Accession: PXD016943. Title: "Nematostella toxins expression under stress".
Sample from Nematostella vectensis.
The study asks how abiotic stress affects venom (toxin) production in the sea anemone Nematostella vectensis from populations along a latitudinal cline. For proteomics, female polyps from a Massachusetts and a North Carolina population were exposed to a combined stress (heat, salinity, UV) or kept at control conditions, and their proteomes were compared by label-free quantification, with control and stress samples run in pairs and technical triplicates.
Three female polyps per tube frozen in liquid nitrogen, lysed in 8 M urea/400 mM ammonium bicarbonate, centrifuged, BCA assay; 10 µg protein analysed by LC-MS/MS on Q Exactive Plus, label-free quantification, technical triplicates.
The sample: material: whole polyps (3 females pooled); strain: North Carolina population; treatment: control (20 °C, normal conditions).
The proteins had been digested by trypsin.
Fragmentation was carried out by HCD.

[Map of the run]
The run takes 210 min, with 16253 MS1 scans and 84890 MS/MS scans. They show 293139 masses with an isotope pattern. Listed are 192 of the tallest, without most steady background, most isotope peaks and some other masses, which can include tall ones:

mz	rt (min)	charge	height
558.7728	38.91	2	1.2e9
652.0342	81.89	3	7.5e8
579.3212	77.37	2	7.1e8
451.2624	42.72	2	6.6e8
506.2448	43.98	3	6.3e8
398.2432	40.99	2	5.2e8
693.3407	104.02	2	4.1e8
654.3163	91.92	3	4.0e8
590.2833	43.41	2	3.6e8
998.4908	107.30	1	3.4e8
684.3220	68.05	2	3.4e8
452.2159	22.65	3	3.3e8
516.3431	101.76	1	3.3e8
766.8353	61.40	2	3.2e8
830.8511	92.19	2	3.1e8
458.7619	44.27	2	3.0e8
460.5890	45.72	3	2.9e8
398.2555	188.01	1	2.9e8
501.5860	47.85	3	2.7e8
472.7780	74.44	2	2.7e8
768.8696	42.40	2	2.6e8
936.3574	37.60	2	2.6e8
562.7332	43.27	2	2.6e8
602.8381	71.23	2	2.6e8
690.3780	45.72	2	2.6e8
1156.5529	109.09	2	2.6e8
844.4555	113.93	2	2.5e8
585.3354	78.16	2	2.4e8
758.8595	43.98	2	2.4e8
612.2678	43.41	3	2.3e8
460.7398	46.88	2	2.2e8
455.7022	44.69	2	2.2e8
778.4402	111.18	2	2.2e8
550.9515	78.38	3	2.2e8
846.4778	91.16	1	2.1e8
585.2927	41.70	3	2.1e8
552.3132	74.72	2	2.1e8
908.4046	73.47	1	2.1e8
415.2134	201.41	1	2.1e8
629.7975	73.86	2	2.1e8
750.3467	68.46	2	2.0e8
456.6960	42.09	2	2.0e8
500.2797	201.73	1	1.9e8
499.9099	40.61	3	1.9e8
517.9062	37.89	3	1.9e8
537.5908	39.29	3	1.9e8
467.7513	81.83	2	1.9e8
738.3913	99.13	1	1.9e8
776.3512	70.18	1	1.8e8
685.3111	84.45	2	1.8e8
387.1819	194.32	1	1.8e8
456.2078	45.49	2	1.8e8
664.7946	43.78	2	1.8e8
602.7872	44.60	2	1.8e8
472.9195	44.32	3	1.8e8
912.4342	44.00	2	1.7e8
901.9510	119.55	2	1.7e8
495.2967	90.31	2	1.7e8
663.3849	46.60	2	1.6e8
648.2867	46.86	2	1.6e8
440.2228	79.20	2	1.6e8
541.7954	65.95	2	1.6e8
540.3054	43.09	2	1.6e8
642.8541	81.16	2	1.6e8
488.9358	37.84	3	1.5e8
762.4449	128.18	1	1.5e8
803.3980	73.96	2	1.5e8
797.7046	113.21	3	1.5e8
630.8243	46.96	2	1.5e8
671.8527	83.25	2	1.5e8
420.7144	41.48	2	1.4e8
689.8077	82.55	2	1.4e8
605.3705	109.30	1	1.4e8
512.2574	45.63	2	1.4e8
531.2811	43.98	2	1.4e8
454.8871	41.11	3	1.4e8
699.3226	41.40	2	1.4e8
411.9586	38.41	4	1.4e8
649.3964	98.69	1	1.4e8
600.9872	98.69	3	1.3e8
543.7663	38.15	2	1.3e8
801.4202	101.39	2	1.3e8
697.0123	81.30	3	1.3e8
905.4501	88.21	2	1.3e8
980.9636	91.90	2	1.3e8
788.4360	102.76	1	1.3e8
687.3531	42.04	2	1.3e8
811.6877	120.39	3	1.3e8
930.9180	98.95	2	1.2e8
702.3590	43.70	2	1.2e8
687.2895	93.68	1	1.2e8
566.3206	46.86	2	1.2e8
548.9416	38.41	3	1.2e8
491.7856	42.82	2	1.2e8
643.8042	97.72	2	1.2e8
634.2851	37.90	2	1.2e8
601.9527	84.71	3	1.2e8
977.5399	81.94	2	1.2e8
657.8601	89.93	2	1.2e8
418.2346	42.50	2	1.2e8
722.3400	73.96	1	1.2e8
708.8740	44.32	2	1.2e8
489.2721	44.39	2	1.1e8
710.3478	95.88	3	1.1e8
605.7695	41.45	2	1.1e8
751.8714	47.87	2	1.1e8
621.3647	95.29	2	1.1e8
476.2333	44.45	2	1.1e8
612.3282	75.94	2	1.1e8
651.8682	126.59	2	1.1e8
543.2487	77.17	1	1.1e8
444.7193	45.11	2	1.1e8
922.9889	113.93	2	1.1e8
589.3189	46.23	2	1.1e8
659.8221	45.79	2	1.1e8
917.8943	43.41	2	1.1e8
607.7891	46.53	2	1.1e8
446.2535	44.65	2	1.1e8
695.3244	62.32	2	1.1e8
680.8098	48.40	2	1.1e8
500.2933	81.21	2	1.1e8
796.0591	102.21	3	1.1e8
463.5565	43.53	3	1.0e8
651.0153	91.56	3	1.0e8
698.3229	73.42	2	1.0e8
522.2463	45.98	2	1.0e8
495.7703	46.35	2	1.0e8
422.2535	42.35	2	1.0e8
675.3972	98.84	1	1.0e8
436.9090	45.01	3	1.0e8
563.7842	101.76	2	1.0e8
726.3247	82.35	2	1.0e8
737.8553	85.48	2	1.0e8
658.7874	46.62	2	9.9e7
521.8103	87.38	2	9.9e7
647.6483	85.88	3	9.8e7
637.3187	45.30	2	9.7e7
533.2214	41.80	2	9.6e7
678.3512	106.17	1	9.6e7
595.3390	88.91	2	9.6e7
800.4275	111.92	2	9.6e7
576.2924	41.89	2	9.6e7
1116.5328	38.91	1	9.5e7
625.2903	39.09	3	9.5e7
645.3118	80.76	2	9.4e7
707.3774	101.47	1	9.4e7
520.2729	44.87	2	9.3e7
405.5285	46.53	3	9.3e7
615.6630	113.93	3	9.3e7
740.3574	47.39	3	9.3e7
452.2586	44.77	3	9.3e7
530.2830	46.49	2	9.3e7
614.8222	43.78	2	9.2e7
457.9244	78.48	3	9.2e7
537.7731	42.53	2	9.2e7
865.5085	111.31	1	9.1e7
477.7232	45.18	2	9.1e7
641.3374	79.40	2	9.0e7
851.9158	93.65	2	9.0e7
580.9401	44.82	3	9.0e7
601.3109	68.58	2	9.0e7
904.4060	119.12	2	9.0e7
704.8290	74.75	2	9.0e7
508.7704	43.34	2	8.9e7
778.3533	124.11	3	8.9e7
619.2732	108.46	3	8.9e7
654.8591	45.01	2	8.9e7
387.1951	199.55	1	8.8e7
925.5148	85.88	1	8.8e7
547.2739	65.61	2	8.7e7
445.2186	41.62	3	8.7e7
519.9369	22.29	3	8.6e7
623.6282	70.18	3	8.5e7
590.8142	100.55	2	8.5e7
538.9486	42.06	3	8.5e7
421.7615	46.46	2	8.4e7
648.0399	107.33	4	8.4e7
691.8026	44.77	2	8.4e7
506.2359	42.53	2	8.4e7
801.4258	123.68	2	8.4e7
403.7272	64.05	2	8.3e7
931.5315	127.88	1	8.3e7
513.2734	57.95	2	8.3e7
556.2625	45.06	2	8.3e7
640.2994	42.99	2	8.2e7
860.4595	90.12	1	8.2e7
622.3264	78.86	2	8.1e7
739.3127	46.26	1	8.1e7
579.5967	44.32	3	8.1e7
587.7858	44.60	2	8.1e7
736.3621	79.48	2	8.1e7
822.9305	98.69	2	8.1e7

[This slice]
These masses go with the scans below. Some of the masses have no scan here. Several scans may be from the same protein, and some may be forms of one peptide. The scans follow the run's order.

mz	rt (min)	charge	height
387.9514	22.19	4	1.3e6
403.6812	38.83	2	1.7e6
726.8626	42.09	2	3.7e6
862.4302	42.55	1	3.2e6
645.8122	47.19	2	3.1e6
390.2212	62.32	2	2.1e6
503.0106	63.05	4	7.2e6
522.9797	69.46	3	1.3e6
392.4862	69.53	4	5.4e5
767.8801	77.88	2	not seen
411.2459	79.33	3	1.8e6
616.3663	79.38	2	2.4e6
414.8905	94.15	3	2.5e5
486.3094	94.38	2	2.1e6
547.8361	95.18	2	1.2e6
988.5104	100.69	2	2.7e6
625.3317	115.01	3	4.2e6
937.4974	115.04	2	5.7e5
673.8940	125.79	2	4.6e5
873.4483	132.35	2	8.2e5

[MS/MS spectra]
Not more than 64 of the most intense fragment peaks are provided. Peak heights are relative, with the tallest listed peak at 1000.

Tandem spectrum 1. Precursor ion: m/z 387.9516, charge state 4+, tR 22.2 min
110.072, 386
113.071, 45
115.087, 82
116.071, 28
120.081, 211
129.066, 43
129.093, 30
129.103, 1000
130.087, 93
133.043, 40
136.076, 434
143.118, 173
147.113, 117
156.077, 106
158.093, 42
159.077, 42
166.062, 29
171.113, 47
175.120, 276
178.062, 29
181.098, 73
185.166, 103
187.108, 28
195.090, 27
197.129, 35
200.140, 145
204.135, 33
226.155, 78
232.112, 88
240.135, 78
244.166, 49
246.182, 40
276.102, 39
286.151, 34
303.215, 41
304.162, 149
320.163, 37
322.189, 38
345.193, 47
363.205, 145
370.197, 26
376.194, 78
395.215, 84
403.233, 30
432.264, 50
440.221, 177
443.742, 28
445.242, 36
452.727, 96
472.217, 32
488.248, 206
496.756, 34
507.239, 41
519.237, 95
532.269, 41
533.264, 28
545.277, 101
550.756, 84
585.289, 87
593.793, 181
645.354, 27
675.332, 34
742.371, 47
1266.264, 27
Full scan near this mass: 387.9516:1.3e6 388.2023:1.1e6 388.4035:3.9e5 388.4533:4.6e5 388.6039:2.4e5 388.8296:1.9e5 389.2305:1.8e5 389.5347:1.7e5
Call: AKYPNADRETVER
Conf.: high, 99%
From: Calx-beta domain-containing protein (NEMVEDRAFT_v1g239709, A7RP49)
Peak annotations: 136.08 imm Y, 158.09 y1-17, 175.12 y1, 200.14 b2, 286.15 y2-18, 304.16 y2, 345.19 b3-18, 363.21 b3, 395.22 y6^2, 403.23 y3, 452.73 y7^2, 472.22 internal ADRE, 488.25 y8^2, 545.28 y9^2, 585.29 y10-17^2, 593.79 y10^2, 675.33 y11^2

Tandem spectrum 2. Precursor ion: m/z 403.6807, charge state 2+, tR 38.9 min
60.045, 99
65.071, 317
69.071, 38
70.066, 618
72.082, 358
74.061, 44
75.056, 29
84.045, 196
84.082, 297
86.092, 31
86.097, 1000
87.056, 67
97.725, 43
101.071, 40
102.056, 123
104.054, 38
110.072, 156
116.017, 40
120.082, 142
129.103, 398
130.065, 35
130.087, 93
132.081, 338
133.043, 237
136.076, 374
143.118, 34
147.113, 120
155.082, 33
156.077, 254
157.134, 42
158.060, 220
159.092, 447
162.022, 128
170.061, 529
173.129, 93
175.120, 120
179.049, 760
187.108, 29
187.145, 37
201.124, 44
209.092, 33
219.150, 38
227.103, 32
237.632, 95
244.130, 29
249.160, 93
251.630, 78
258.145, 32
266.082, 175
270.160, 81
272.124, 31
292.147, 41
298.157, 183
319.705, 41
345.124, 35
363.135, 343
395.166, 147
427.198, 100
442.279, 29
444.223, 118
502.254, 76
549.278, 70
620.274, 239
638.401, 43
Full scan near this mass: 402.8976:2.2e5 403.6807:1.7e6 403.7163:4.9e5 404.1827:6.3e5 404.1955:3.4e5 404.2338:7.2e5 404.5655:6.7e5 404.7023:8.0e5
Call: SLGWSPC[+57.0215]
Conf.: medium, 80%
From: Probable cytosolic iron-sulfur protein assembly protein CIAO1 homolog (v1g226592, A7RWD2), if the peptide is right
Peak annotations: 60.05 a1, 70.07 imm P, 86.10 imm L/I, 133.04 imm C(cam), 159.09 imm W, 173.13 a2, 179.05 y1, 201.12 b2, 258.15 b3, 345.12 y3-18, 363.14 y3, 395.17 parent-17^2, 444.22 b4

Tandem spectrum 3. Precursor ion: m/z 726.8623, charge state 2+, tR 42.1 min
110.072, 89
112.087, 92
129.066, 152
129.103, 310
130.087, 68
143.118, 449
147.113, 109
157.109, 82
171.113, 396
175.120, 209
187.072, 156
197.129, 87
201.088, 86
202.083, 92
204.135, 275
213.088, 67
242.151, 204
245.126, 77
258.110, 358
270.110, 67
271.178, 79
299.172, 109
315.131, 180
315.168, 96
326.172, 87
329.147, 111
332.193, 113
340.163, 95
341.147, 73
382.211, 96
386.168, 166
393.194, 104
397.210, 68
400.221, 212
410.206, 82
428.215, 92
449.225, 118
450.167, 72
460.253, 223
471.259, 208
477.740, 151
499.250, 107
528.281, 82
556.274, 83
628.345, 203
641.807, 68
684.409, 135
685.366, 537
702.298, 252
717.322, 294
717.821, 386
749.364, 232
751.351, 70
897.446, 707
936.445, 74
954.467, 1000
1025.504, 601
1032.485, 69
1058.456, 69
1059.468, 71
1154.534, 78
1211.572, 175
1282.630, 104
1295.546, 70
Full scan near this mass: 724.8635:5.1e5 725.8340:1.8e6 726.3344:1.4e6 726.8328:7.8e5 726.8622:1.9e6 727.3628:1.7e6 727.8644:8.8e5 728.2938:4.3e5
Call: GIAGEAGPDGPAGAQGK
Conf.: high, 99%
From: Fibrillar collagen NC1 domain-containing protein (NEMVEDRAFT_v1g240903, A7RV65)
Peak annotations: 129.07 internal AG, 129.10 y1-18, 130.09 y1-17, 143.12 a2, 147.11 y1, 171.11 b2, 187.07 internal GE, 201.09 internal EA, 204.14 y2, 213.09 internal PD, 242.15 b3, 258.11 internal AGE, 270.11 internal GPD, 271.18 a4, 299.17 b4, 315.13 internal GEAG, 315.17 y3-17, 329.15 internal AGEA, 332.19 y3, 341.15 internal AGPD, 400.22 a5, 410.21 b5-18, 428.22 b5, 449.23 y10^2, 460.25 y5, 471.26 a6, 477.74 y11^2, 499.25 b6, 528.28 a7, 556.27 b7, 628.35 y7, 641.81 y15^2, 685.37 y8, 897.45 y10, 954.47 y11, 1025.50 y12, 1032.49 b13-18, 1211.57 y14

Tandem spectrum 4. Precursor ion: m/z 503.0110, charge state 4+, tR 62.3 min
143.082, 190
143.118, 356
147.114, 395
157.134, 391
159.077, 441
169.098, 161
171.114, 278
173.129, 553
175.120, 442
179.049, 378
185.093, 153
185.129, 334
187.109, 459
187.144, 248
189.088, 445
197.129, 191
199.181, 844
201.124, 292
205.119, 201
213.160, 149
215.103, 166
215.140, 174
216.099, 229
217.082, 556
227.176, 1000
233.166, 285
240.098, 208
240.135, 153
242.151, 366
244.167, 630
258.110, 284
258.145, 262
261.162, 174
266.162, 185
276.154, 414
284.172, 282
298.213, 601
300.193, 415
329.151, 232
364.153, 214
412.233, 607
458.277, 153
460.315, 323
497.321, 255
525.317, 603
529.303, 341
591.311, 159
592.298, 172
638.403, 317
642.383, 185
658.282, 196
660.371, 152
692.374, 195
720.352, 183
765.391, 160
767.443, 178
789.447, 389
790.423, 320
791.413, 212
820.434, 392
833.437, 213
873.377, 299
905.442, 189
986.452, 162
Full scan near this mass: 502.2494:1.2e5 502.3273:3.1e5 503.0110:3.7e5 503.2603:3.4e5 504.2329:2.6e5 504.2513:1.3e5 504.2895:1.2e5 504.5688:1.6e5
Call: not identified

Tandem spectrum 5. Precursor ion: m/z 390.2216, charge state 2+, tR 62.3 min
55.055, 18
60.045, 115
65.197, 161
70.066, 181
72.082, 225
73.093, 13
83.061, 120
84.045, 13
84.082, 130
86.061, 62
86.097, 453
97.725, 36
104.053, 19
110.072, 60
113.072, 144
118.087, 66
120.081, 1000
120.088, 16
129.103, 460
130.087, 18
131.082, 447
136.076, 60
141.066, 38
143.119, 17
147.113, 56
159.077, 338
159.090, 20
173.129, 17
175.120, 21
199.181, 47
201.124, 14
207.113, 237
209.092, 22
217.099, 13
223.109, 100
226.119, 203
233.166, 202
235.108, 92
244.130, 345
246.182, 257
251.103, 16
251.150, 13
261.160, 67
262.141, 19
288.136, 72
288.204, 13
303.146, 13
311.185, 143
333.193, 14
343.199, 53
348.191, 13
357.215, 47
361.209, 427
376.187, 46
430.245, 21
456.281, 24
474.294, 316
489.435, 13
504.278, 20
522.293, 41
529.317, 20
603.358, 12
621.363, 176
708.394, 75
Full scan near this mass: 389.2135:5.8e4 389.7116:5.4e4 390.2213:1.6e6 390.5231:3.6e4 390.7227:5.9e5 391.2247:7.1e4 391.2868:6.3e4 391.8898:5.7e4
Call: ASVLFDK
Conf.: low, 45%
Close rivals: ASVIFDK (low, 45%)
Mass alone cannot separate the I and L versions.
From: Fibrillar collagen NC1 domain-containing protein (NEMVEDRAFT_v1g240903, A7RV65)
Peak annotations, assuming the first: 60.05 imm S, 72.08 imm V, 84.08 imm K-17, 86.10 imm L/I, 120.08 imm F, 129.10 y1-18, 130.09 y1-17, 131.08 a2, 141.07 b2-18, 147.11 y1, 159.08 b2, 233.17 internal LF-28, 244.13 y2-18, 261.16 internal LF, 262.14 y2, 311.19 y5^2, 376.19 internal LFD, 504.28 y4-18, 522.29 y4, 603.36 y5-18, 621.36 y5, 708.39 y6

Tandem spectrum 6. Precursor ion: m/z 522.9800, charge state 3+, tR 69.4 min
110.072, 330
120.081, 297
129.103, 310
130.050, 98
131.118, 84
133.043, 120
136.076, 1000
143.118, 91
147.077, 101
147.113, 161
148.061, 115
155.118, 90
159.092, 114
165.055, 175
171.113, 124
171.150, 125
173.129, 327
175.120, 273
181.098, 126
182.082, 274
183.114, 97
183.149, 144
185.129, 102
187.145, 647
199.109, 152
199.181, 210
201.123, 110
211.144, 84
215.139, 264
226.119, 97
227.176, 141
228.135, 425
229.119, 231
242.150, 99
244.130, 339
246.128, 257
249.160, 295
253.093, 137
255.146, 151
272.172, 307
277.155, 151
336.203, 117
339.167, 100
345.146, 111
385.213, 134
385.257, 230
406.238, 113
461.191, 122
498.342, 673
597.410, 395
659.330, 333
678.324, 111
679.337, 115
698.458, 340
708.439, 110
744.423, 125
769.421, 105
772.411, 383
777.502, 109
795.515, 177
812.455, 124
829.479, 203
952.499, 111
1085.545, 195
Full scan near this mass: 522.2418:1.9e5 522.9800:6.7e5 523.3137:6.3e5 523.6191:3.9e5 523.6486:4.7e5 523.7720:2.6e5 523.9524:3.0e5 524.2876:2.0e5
Call: VVHHADLPTVIIPR
Conf.: high, 99%
From: UspA domain-containing protein (NEMVEDRAFT_v1g237410, A7SPH1)
Peak annotations: 110.07 imm H, 171.15 a2, 175.12 y1, 255.15 y2-17, 272.17 y2, 336.20 b3, 385.26 y3, 461.19 internal HHAD, 498.34 y4, 597.41 y5, 659.33 b6, 698.46 y6, 744.42 a7, 772.41 b7, 777.50 y7-18, 795.52 y7, 952.50 b9-18

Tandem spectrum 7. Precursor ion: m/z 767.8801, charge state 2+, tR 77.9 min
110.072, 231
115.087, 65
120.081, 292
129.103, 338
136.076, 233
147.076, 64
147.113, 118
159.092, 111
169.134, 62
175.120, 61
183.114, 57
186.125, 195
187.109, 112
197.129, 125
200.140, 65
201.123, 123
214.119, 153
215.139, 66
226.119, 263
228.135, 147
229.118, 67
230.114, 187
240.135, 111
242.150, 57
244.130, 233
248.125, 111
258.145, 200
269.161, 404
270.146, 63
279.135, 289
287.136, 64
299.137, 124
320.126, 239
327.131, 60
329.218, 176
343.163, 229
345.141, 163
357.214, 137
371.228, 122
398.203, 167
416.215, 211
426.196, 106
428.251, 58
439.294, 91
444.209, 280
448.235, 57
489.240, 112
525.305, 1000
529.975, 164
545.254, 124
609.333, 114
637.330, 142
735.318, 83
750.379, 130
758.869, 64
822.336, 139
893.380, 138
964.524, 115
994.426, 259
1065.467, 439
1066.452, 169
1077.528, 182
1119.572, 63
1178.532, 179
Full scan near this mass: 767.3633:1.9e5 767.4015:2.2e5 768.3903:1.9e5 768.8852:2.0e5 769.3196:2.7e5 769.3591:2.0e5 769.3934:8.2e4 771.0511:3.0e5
Call: VSGLIATASGDDC[+57.0215]IR
Conf.: fairly high, 90%
From: Probable cytosolic iron-sulfur protein assembly protein CIAO1 homolog (v1g226592, A7RWD2)
Peak annotations: 175.12 y1, 187.11 b2, 226.12 b3-18, 240.14 internal SGL-18, 244.13 b3, 258.15 internal SGL, 329.22 a4, 357.21 b4, 371.23 internal SGLI, 448.24 y3, 545.25 y4-18, 735.32 y6, 822.34 y7, 893.38 y8, 994.43 y9, 1065.47 y10

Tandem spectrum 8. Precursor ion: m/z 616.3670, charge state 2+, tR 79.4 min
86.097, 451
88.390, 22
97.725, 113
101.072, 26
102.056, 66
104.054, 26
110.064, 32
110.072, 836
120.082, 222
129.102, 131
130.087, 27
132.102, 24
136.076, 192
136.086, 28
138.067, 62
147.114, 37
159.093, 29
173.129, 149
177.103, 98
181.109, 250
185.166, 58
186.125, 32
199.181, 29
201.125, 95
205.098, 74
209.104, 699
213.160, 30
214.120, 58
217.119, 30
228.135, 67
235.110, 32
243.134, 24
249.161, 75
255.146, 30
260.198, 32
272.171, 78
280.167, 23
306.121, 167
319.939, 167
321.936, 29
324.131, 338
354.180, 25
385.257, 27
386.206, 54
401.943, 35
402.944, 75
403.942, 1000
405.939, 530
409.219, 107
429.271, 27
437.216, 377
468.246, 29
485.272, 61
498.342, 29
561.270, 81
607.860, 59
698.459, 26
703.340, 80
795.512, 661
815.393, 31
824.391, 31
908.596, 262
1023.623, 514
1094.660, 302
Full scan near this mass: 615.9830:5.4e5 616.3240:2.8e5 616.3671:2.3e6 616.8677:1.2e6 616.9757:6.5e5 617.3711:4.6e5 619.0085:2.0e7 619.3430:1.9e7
Relative to scan 6, this peptide measures about 335.20 Da lighter. Shared peaks include scan 6's y2, y3, y4, y6 and y7. Moved by the same mass: that scan's b6 to 324.13 (b3 here), b7 to 437.22 (b4 here).
Call: HADLPTVIIPR
Conf.: high, 99%
From: UspA domain-containing protein (NEMVEDRAFT_v1g237410, A7SPH1)
Peak annotations: 86.10 imm L/I, 110.07 imm H, 173.13 internal TV-28, 181.11 a2, 185.17 internal VI-28, 201.13 internal TV, 209.10 b2, 213.16 internal VI, 255.15 y2-17, 272.17 y2, 306.12 b3-18, 324.13 b3, 385.26 y3, 409.22 a4, 437.22 b4, 498.34 y4, 698.46 y6, 795.51 y7, 908.60 y8, 1023.62 y9, 1094.66 y10

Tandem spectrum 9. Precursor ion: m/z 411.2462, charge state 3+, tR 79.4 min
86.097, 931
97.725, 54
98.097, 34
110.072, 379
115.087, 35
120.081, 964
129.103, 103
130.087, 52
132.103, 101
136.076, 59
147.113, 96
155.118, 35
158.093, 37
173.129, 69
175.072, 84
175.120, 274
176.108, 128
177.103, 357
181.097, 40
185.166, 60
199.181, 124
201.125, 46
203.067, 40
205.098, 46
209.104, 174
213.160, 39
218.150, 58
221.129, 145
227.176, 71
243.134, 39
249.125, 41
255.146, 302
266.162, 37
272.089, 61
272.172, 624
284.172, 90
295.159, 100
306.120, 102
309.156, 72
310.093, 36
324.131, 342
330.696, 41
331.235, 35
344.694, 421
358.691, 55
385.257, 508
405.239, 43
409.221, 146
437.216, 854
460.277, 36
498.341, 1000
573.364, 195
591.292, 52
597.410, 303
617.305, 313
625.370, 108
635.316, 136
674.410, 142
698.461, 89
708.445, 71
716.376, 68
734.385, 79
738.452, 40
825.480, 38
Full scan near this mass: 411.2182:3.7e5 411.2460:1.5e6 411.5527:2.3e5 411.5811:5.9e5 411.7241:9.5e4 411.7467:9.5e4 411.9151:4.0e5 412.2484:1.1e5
Same neutral mass as scan 8, in a different charge state and at about the same time. Recurring here: scan 8's b2, b3, b4, y2, y3, y4 and y6.
Call: HADLPTVIIPR
Conf.: high, 99%
From: UspA domain-containing protein (NEMVEDRAFT_v1g237410, A7SPH1)
Peak annotations: 86.10 imm L/I, 110.07 imm H, 158.09 y1-17, 173.13 internal TV-28, 175.12 y1, 185.17 internal VI-28, 199.18 internal II-28, 201.13 internal TV, 209.10 b2, 213.16 internal VI, 227.18 internal II, 255.15 y2-17, 272.17 y2, 306.12 b3-18, 309.16 b6-18^2, 324.13 b3, 358.69 b7-18^2, 385.26 y3, 405.24 parent-18^3, 409.22 a4, 437.22 b4, 498.34 y4, 597.41 y5, 617.31 b6-18, 635.32 b6, 698.46 y6, 716.38 b7-18, 734.39 b7

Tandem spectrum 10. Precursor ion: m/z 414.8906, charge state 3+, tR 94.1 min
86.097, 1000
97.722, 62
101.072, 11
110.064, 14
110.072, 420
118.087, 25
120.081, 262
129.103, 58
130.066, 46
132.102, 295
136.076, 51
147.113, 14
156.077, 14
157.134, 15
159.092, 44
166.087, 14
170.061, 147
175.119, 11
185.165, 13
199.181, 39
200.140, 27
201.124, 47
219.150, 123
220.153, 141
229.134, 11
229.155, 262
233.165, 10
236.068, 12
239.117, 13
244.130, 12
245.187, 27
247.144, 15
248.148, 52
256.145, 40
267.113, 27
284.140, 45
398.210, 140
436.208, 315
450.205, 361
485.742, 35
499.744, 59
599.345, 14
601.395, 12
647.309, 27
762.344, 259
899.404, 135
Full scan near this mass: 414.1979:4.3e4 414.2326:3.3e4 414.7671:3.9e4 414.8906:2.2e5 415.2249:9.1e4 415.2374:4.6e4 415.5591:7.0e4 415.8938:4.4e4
Call: FRLDDDHVIL
Conf.: high, 98%
From: UspA domain-containing protein (NEMVEDRAFT_v1g237410, A7SPH1)
Peak annotations: 86.10 imm L/I, 110.07 imm H, 120.08 imm F, 132.10 y1, 245.19 y2, 450.21 b7^2, 499.74 b8^2, 762.34 b6, 899.40 b7

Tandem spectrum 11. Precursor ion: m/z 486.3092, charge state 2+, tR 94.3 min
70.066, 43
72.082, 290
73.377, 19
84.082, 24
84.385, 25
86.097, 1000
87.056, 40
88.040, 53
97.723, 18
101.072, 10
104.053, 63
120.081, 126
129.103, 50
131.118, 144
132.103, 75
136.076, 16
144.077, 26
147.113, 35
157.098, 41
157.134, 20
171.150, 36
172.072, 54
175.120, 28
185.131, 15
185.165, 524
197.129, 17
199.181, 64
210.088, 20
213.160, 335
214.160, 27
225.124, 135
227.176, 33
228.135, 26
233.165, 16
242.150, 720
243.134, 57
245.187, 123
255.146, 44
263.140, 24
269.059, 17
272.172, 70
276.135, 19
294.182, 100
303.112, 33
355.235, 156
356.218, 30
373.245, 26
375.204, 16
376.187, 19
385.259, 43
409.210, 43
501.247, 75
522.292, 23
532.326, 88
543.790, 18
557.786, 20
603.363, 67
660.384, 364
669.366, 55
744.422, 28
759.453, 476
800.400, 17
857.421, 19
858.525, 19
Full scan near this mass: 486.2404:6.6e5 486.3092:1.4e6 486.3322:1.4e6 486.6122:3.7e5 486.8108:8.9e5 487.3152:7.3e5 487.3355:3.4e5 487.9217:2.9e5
Call: LVVGAFIPR
Conf.: high, 99%
From: Thyroglobulin type-1 domain-containing protein (NEMVEDRAFT_v1g107549, A7S7C2)
Peak annotations: 70.07 imm P, 72.08 imm V, 86.10 imm L/I, 120.08 imm F, 129.10 internal VG-28, 157.10 internal VG, 175.12 y1, 185.17 a2, 213.16 b2, 228.14 internal VGA, 255.15 y2-17, 272.17 y2, 276.14 internal GAF, 375.20 internal VGAF, 385.26 y3, 532.33 y4, 603.36 y5, 660.38 y6, 759.45 y7, 858.53 y8

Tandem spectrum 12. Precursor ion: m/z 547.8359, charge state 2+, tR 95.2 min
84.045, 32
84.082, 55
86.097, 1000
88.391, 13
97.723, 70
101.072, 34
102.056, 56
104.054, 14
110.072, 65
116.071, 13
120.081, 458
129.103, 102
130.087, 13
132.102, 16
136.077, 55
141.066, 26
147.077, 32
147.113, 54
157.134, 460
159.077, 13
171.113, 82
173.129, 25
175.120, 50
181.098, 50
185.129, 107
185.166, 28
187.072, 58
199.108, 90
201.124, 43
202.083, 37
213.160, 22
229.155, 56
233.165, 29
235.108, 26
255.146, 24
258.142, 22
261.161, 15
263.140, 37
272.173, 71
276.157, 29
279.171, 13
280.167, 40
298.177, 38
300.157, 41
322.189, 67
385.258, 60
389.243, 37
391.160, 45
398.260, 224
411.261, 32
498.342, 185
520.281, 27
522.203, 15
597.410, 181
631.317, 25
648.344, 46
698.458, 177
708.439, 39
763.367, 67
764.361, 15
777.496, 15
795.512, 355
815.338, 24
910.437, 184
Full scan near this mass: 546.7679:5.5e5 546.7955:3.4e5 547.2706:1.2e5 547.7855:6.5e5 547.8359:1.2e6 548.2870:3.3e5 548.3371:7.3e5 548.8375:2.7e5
Relative to scan 9, the neutral mass is about 137.06 Da lighter. Shared peaks include scan 9's y1, y2, y3, y4, y5 and y6. Moved by the same mass: scan 9's b3 to 187.07 (b2 here), b4 to 300.16 (b3 here).
Call: ADLPTVIIPR
Conf.: high, 99%
From: UspA domain-containing protein (NEMVEDRAFT_v1g237410, A7SPH1)
Peak annotations: 86.10 imm L/I, 159.08 a2, 171.11 internal PT-28, 173.13 internal TV-28, 175.12 y1, 181.10 internal PT-18, 185.17 internal VI-28, 187.07 b2, 199.11 internal PT, 201.12 internal TV, 213.16 internal VI, 255.15 y2-17, 272.17 y2, 280.17 internal PTV-18, 298.18 internal PTV, 300.16 b3, 385.26 y3, 398.26 y7^2, 411.26 internal LPTV, 498.34 y4, 597.41 y5, 698.46 y6, 777.50 y7-18, 795.51 y7

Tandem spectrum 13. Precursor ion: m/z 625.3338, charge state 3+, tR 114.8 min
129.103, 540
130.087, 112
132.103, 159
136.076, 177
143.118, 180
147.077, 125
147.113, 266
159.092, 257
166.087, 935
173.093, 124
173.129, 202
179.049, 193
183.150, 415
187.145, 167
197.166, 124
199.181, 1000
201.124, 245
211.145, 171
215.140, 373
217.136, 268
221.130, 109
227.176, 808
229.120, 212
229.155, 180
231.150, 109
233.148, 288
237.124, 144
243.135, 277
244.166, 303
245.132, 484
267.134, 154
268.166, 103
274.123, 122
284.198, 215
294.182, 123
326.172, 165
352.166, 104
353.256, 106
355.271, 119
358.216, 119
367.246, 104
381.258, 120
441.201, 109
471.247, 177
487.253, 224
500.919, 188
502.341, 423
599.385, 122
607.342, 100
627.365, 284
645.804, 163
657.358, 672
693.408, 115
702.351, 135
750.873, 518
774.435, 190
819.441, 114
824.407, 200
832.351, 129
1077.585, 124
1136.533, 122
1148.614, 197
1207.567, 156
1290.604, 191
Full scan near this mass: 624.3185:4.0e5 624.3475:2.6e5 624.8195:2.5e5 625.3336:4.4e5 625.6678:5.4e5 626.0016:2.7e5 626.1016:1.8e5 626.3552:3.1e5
Call: LLFPIDDTEHTLNAFK
Conf.: fairly high, 90%
From: UspA domain-containing protein (NEMVEDRAFT_v1g237410, A7SPH1)
Peak annotations: 129.10 y1-18, 130.09 y1-17, 147.11 y1, 199.18 a2, 227.18 b2, 294.18 y2, 326.17 internal PID, 358.22 internal LFP, 441.20 internal PIDD, 471.25 y8-18^2, 500.92 y13^3, 645.80 y11^2, 702.35 y12^2, 750.87 y13^2, 824.41 y14^2, 1290.60 y11

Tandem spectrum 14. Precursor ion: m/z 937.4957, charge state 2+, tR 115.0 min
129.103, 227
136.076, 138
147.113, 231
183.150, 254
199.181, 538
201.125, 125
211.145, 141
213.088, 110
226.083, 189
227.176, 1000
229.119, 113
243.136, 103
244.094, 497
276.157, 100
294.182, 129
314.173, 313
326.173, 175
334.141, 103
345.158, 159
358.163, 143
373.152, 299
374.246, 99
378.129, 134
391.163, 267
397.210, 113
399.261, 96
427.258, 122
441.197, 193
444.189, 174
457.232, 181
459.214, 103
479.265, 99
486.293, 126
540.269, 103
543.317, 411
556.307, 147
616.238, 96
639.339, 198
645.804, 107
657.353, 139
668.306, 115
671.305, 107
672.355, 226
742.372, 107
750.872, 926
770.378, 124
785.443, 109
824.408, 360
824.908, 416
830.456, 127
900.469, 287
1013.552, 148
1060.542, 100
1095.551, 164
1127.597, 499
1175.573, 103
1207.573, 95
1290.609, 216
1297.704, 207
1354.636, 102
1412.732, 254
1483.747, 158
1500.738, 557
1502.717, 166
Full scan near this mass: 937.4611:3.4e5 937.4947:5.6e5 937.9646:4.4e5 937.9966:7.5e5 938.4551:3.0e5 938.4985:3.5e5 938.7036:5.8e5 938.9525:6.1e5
The same neutral mass as scan 13, at another charge and at about the same time. The peaks in common include scan 13's b2, y1, y2, y11, y11^2, y13^2 and y14^2.
Call: LLFPIDDTEHTLNAFK
Conf.: high, 99%
From: UspA domain-containing protein (NEMVEDRAFT_v1g237410, A7SPH1)
Peak annotations: 129.10 y1-18, 147.11 y1, 199.18 a2, 227.18 b2, 294.18 y2, 326.17 internal PID, 374.25 b3, 441.20 internal PIDD, 479.27 y4, 645.80 y11^2, 750.87 y13^2, 824.41 y14^2, 824.91 y14^2 isotope, 830.46 y7, 1060.54 y9, 1175.57 y10, 1290.61 y11, 1500.74 y13

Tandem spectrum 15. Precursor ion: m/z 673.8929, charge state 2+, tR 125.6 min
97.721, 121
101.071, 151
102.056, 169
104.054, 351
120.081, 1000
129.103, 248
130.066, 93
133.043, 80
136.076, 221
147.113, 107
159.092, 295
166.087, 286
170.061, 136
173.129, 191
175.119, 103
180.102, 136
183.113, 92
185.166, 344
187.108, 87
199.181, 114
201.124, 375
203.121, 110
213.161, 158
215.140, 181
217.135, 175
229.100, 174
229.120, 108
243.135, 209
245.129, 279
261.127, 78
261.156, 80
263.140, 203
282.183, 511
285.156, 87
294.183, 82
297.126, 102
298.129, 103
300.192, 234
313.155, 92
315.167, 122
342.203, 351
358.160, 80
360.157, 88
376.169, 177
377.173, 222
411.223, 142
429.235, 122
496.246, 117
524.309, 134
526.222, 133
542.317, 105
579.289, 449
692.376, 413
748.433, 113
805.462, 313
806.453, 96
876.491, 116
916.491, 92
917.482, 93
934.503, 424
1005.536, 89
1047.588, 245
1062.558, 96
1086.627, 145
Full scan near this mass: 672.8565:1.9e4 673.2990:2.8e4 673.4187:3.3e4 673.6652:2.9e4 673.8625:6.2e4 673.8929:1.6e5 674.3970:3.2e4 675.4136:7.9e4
Call: LSVIEIIGNNFK
Conf.: high, 99%
From: Calx-beta domain-containing protein (NEMVEDRAFT_v1g239709, A7RP49)
Peak annotations: 102.06 imm E, 120.08 imm F, 129.10 y1-18, 147.11 y1, 173.13 a2, 183.11 b2-18, 185.17 internal VI-28, 187.11 internal SV, 201.12 b2, 213.16 internal VI, 215.14 internal IE-28, 243.14 internal IE, 282.18 b3-18, 285.16 internal IGN, 294.18 y2, 300.19 b3, 342.20 internal VIE, 429.24 internal SVIE, 524.31 b5-18, 542.32 b5, 579.29 y5, 692.38 y6, 805.46 y7, 916.49 y8-18, 917.48 y8-17, 934.50 y8, 1047.59 y9

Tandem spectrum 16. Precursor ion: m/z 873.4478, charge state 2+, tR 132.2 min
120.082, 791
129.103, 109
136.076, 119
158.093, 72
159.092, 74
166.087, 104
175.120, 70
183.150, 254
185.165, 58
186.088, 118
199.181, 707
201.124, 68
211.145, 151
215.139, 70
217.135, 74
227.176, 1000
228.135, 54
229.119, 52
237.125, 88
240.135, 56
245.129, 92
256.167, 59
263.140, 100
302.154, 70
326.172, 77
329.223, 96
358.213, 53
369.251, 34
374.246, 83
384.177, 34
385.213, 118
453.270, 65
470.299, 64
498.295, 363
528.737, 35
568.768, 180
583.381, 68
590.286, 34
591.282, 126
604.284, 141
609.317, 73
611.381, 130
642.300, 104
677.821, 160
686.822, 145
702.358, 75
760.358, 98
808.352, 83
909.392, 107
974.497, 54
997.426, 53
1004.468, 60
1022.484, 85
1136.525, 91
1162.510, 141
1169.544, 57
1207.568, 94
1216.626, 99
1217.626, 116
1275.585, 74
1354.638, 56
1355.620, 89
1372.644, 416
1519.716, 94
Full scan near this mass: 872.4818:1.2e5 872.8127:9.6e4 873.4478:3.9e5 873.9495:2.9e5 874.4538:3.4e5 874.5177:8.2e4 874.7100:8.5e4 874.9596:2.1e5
Against scan 14, the neutral mass is about 128.10 Da lighter. Recurring here: scan 14's b2 and b3. Shifted by that mass, divided by the ion's charge: scan 14's y2 to 166.09 (y1 here), y7 to 702.36 (y6 here), y11 to 1162.51 (y10 here), y13 to 1372.64 (y12 here), y13^2 to 686.82 (y12^2 here).
Call: LLFPIDDTEHTLNAF
Conf.: high, 99%
From: UspA domain-containing protein (NEMVEDRAFT_v1g237410, A7SPH1)
Peak annotations: 120.08 imm F, 158.09 internal NA-28, 166.09 y1, 183.15 internal PI-28, 186.09 internal NA, 199.18 a2, 201.12 internal ID-28, 211.15 internal PI, 215.14 internal TL, 217.14 internal FP-28, 227.18 b2, 228.14 internal LN, 229.12 internal ID, 237.13 y2, 245.13 internal FP, 326.17 internal PID, 358.21 internal LFP, 374.25 b3, 677.82 y12-18^2, 686.82 y12^2, 702.36 y6, 760.36 y13^2, 1162.51 y10, 1275.59 y11, 1354.64 y12-18, 1355.62 y12-17, 1372.64 y12, 1519.72 y13

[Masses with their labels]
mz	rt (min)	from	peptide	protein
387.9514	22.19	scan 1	AKYPNADRETVER	Calx-beta domain-containing protein (A7RP49)
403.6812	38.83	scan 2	SLGWSPC[+57.0215] (uncertain)	v1g226592, if the peptide is right
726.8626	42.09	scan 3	GIAGEAGPDGPAGAQGK	Fibrillar collagen NC1 domain-containing protein (A7RV65)
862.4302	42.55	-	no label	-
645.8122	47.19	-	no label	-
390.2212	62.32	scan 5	ASVLFDK (I or L uncertain)	Fibrillar collagen NC1 domain-containing protein (A7RV65)
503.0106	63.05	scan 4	no label	-
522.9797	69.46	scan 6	VVHHADLPTVIIPR	UspA domain-containing protein (A7SPH1)
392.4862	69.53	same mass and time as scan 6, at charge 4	VVHHADLPTVIIPR	UspA domain-containing protein (A7SPH1)
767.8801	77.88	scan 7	VSGLIATASGDDC[+57.0215]IR	v1g226592
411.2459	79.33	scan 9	HADLPTVIIPR	UspA domain-containing protein (A7SPH1)
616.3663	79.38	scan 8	HADLPTVIIPR	UspA domain-containing protein (A7SPH1)
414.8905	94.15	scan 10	FRLDDDHVIL	UspA domain-containing protein (A7SPH1)
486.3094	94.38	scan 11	LVVGAFIPR	Thyroglobulin type-1 domain-containing protein (A7S7C2)
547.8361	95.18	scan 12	ADLPTVIIPR	UspA domain-containing protein (A7SPH1)
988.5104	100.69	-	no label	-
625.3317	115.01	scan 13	LLFPIDDTEHTLNAFK	UspA domain-containing protein (A7SPH1)
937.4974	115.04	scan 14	LLFPIDDTEHTLNAFK	UspA domain-containing protein (A7SPH1)
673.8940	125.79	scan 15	LSVIEIIGNNFK	Calx-beta domain-containing protein (A7RP49)
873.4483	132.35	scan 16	LLFPIDDTEHTLNAF	UspA domain-containing protein (A7SPH1)

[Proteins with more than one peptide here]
- Scans 1 and 15: 2 peptides of Calx-beta domain-containing protein (NEMVEDRAFT_v1g239709, A7RP49). These scans cover residues 137-148 and 328-340 of its 923 residues.
- Scans 3 and 5: 2 peptides of Fibrillar collagen NC1 domain-containing protein (NEMVEDRAFT_v1g240903, A7RV65). These scans cover residues 516-532 and 1331-1337 of its 1514 residues.
- Scans 6, 8, 9, 10, 12, 13, 14 and 16: 6 peptides of UspA domain-containing protein (NEMVEDRAFT_v1g237410, A7SPH1). These scans cover residues 7-22, 28-37 and 133-146 of its 155 residues.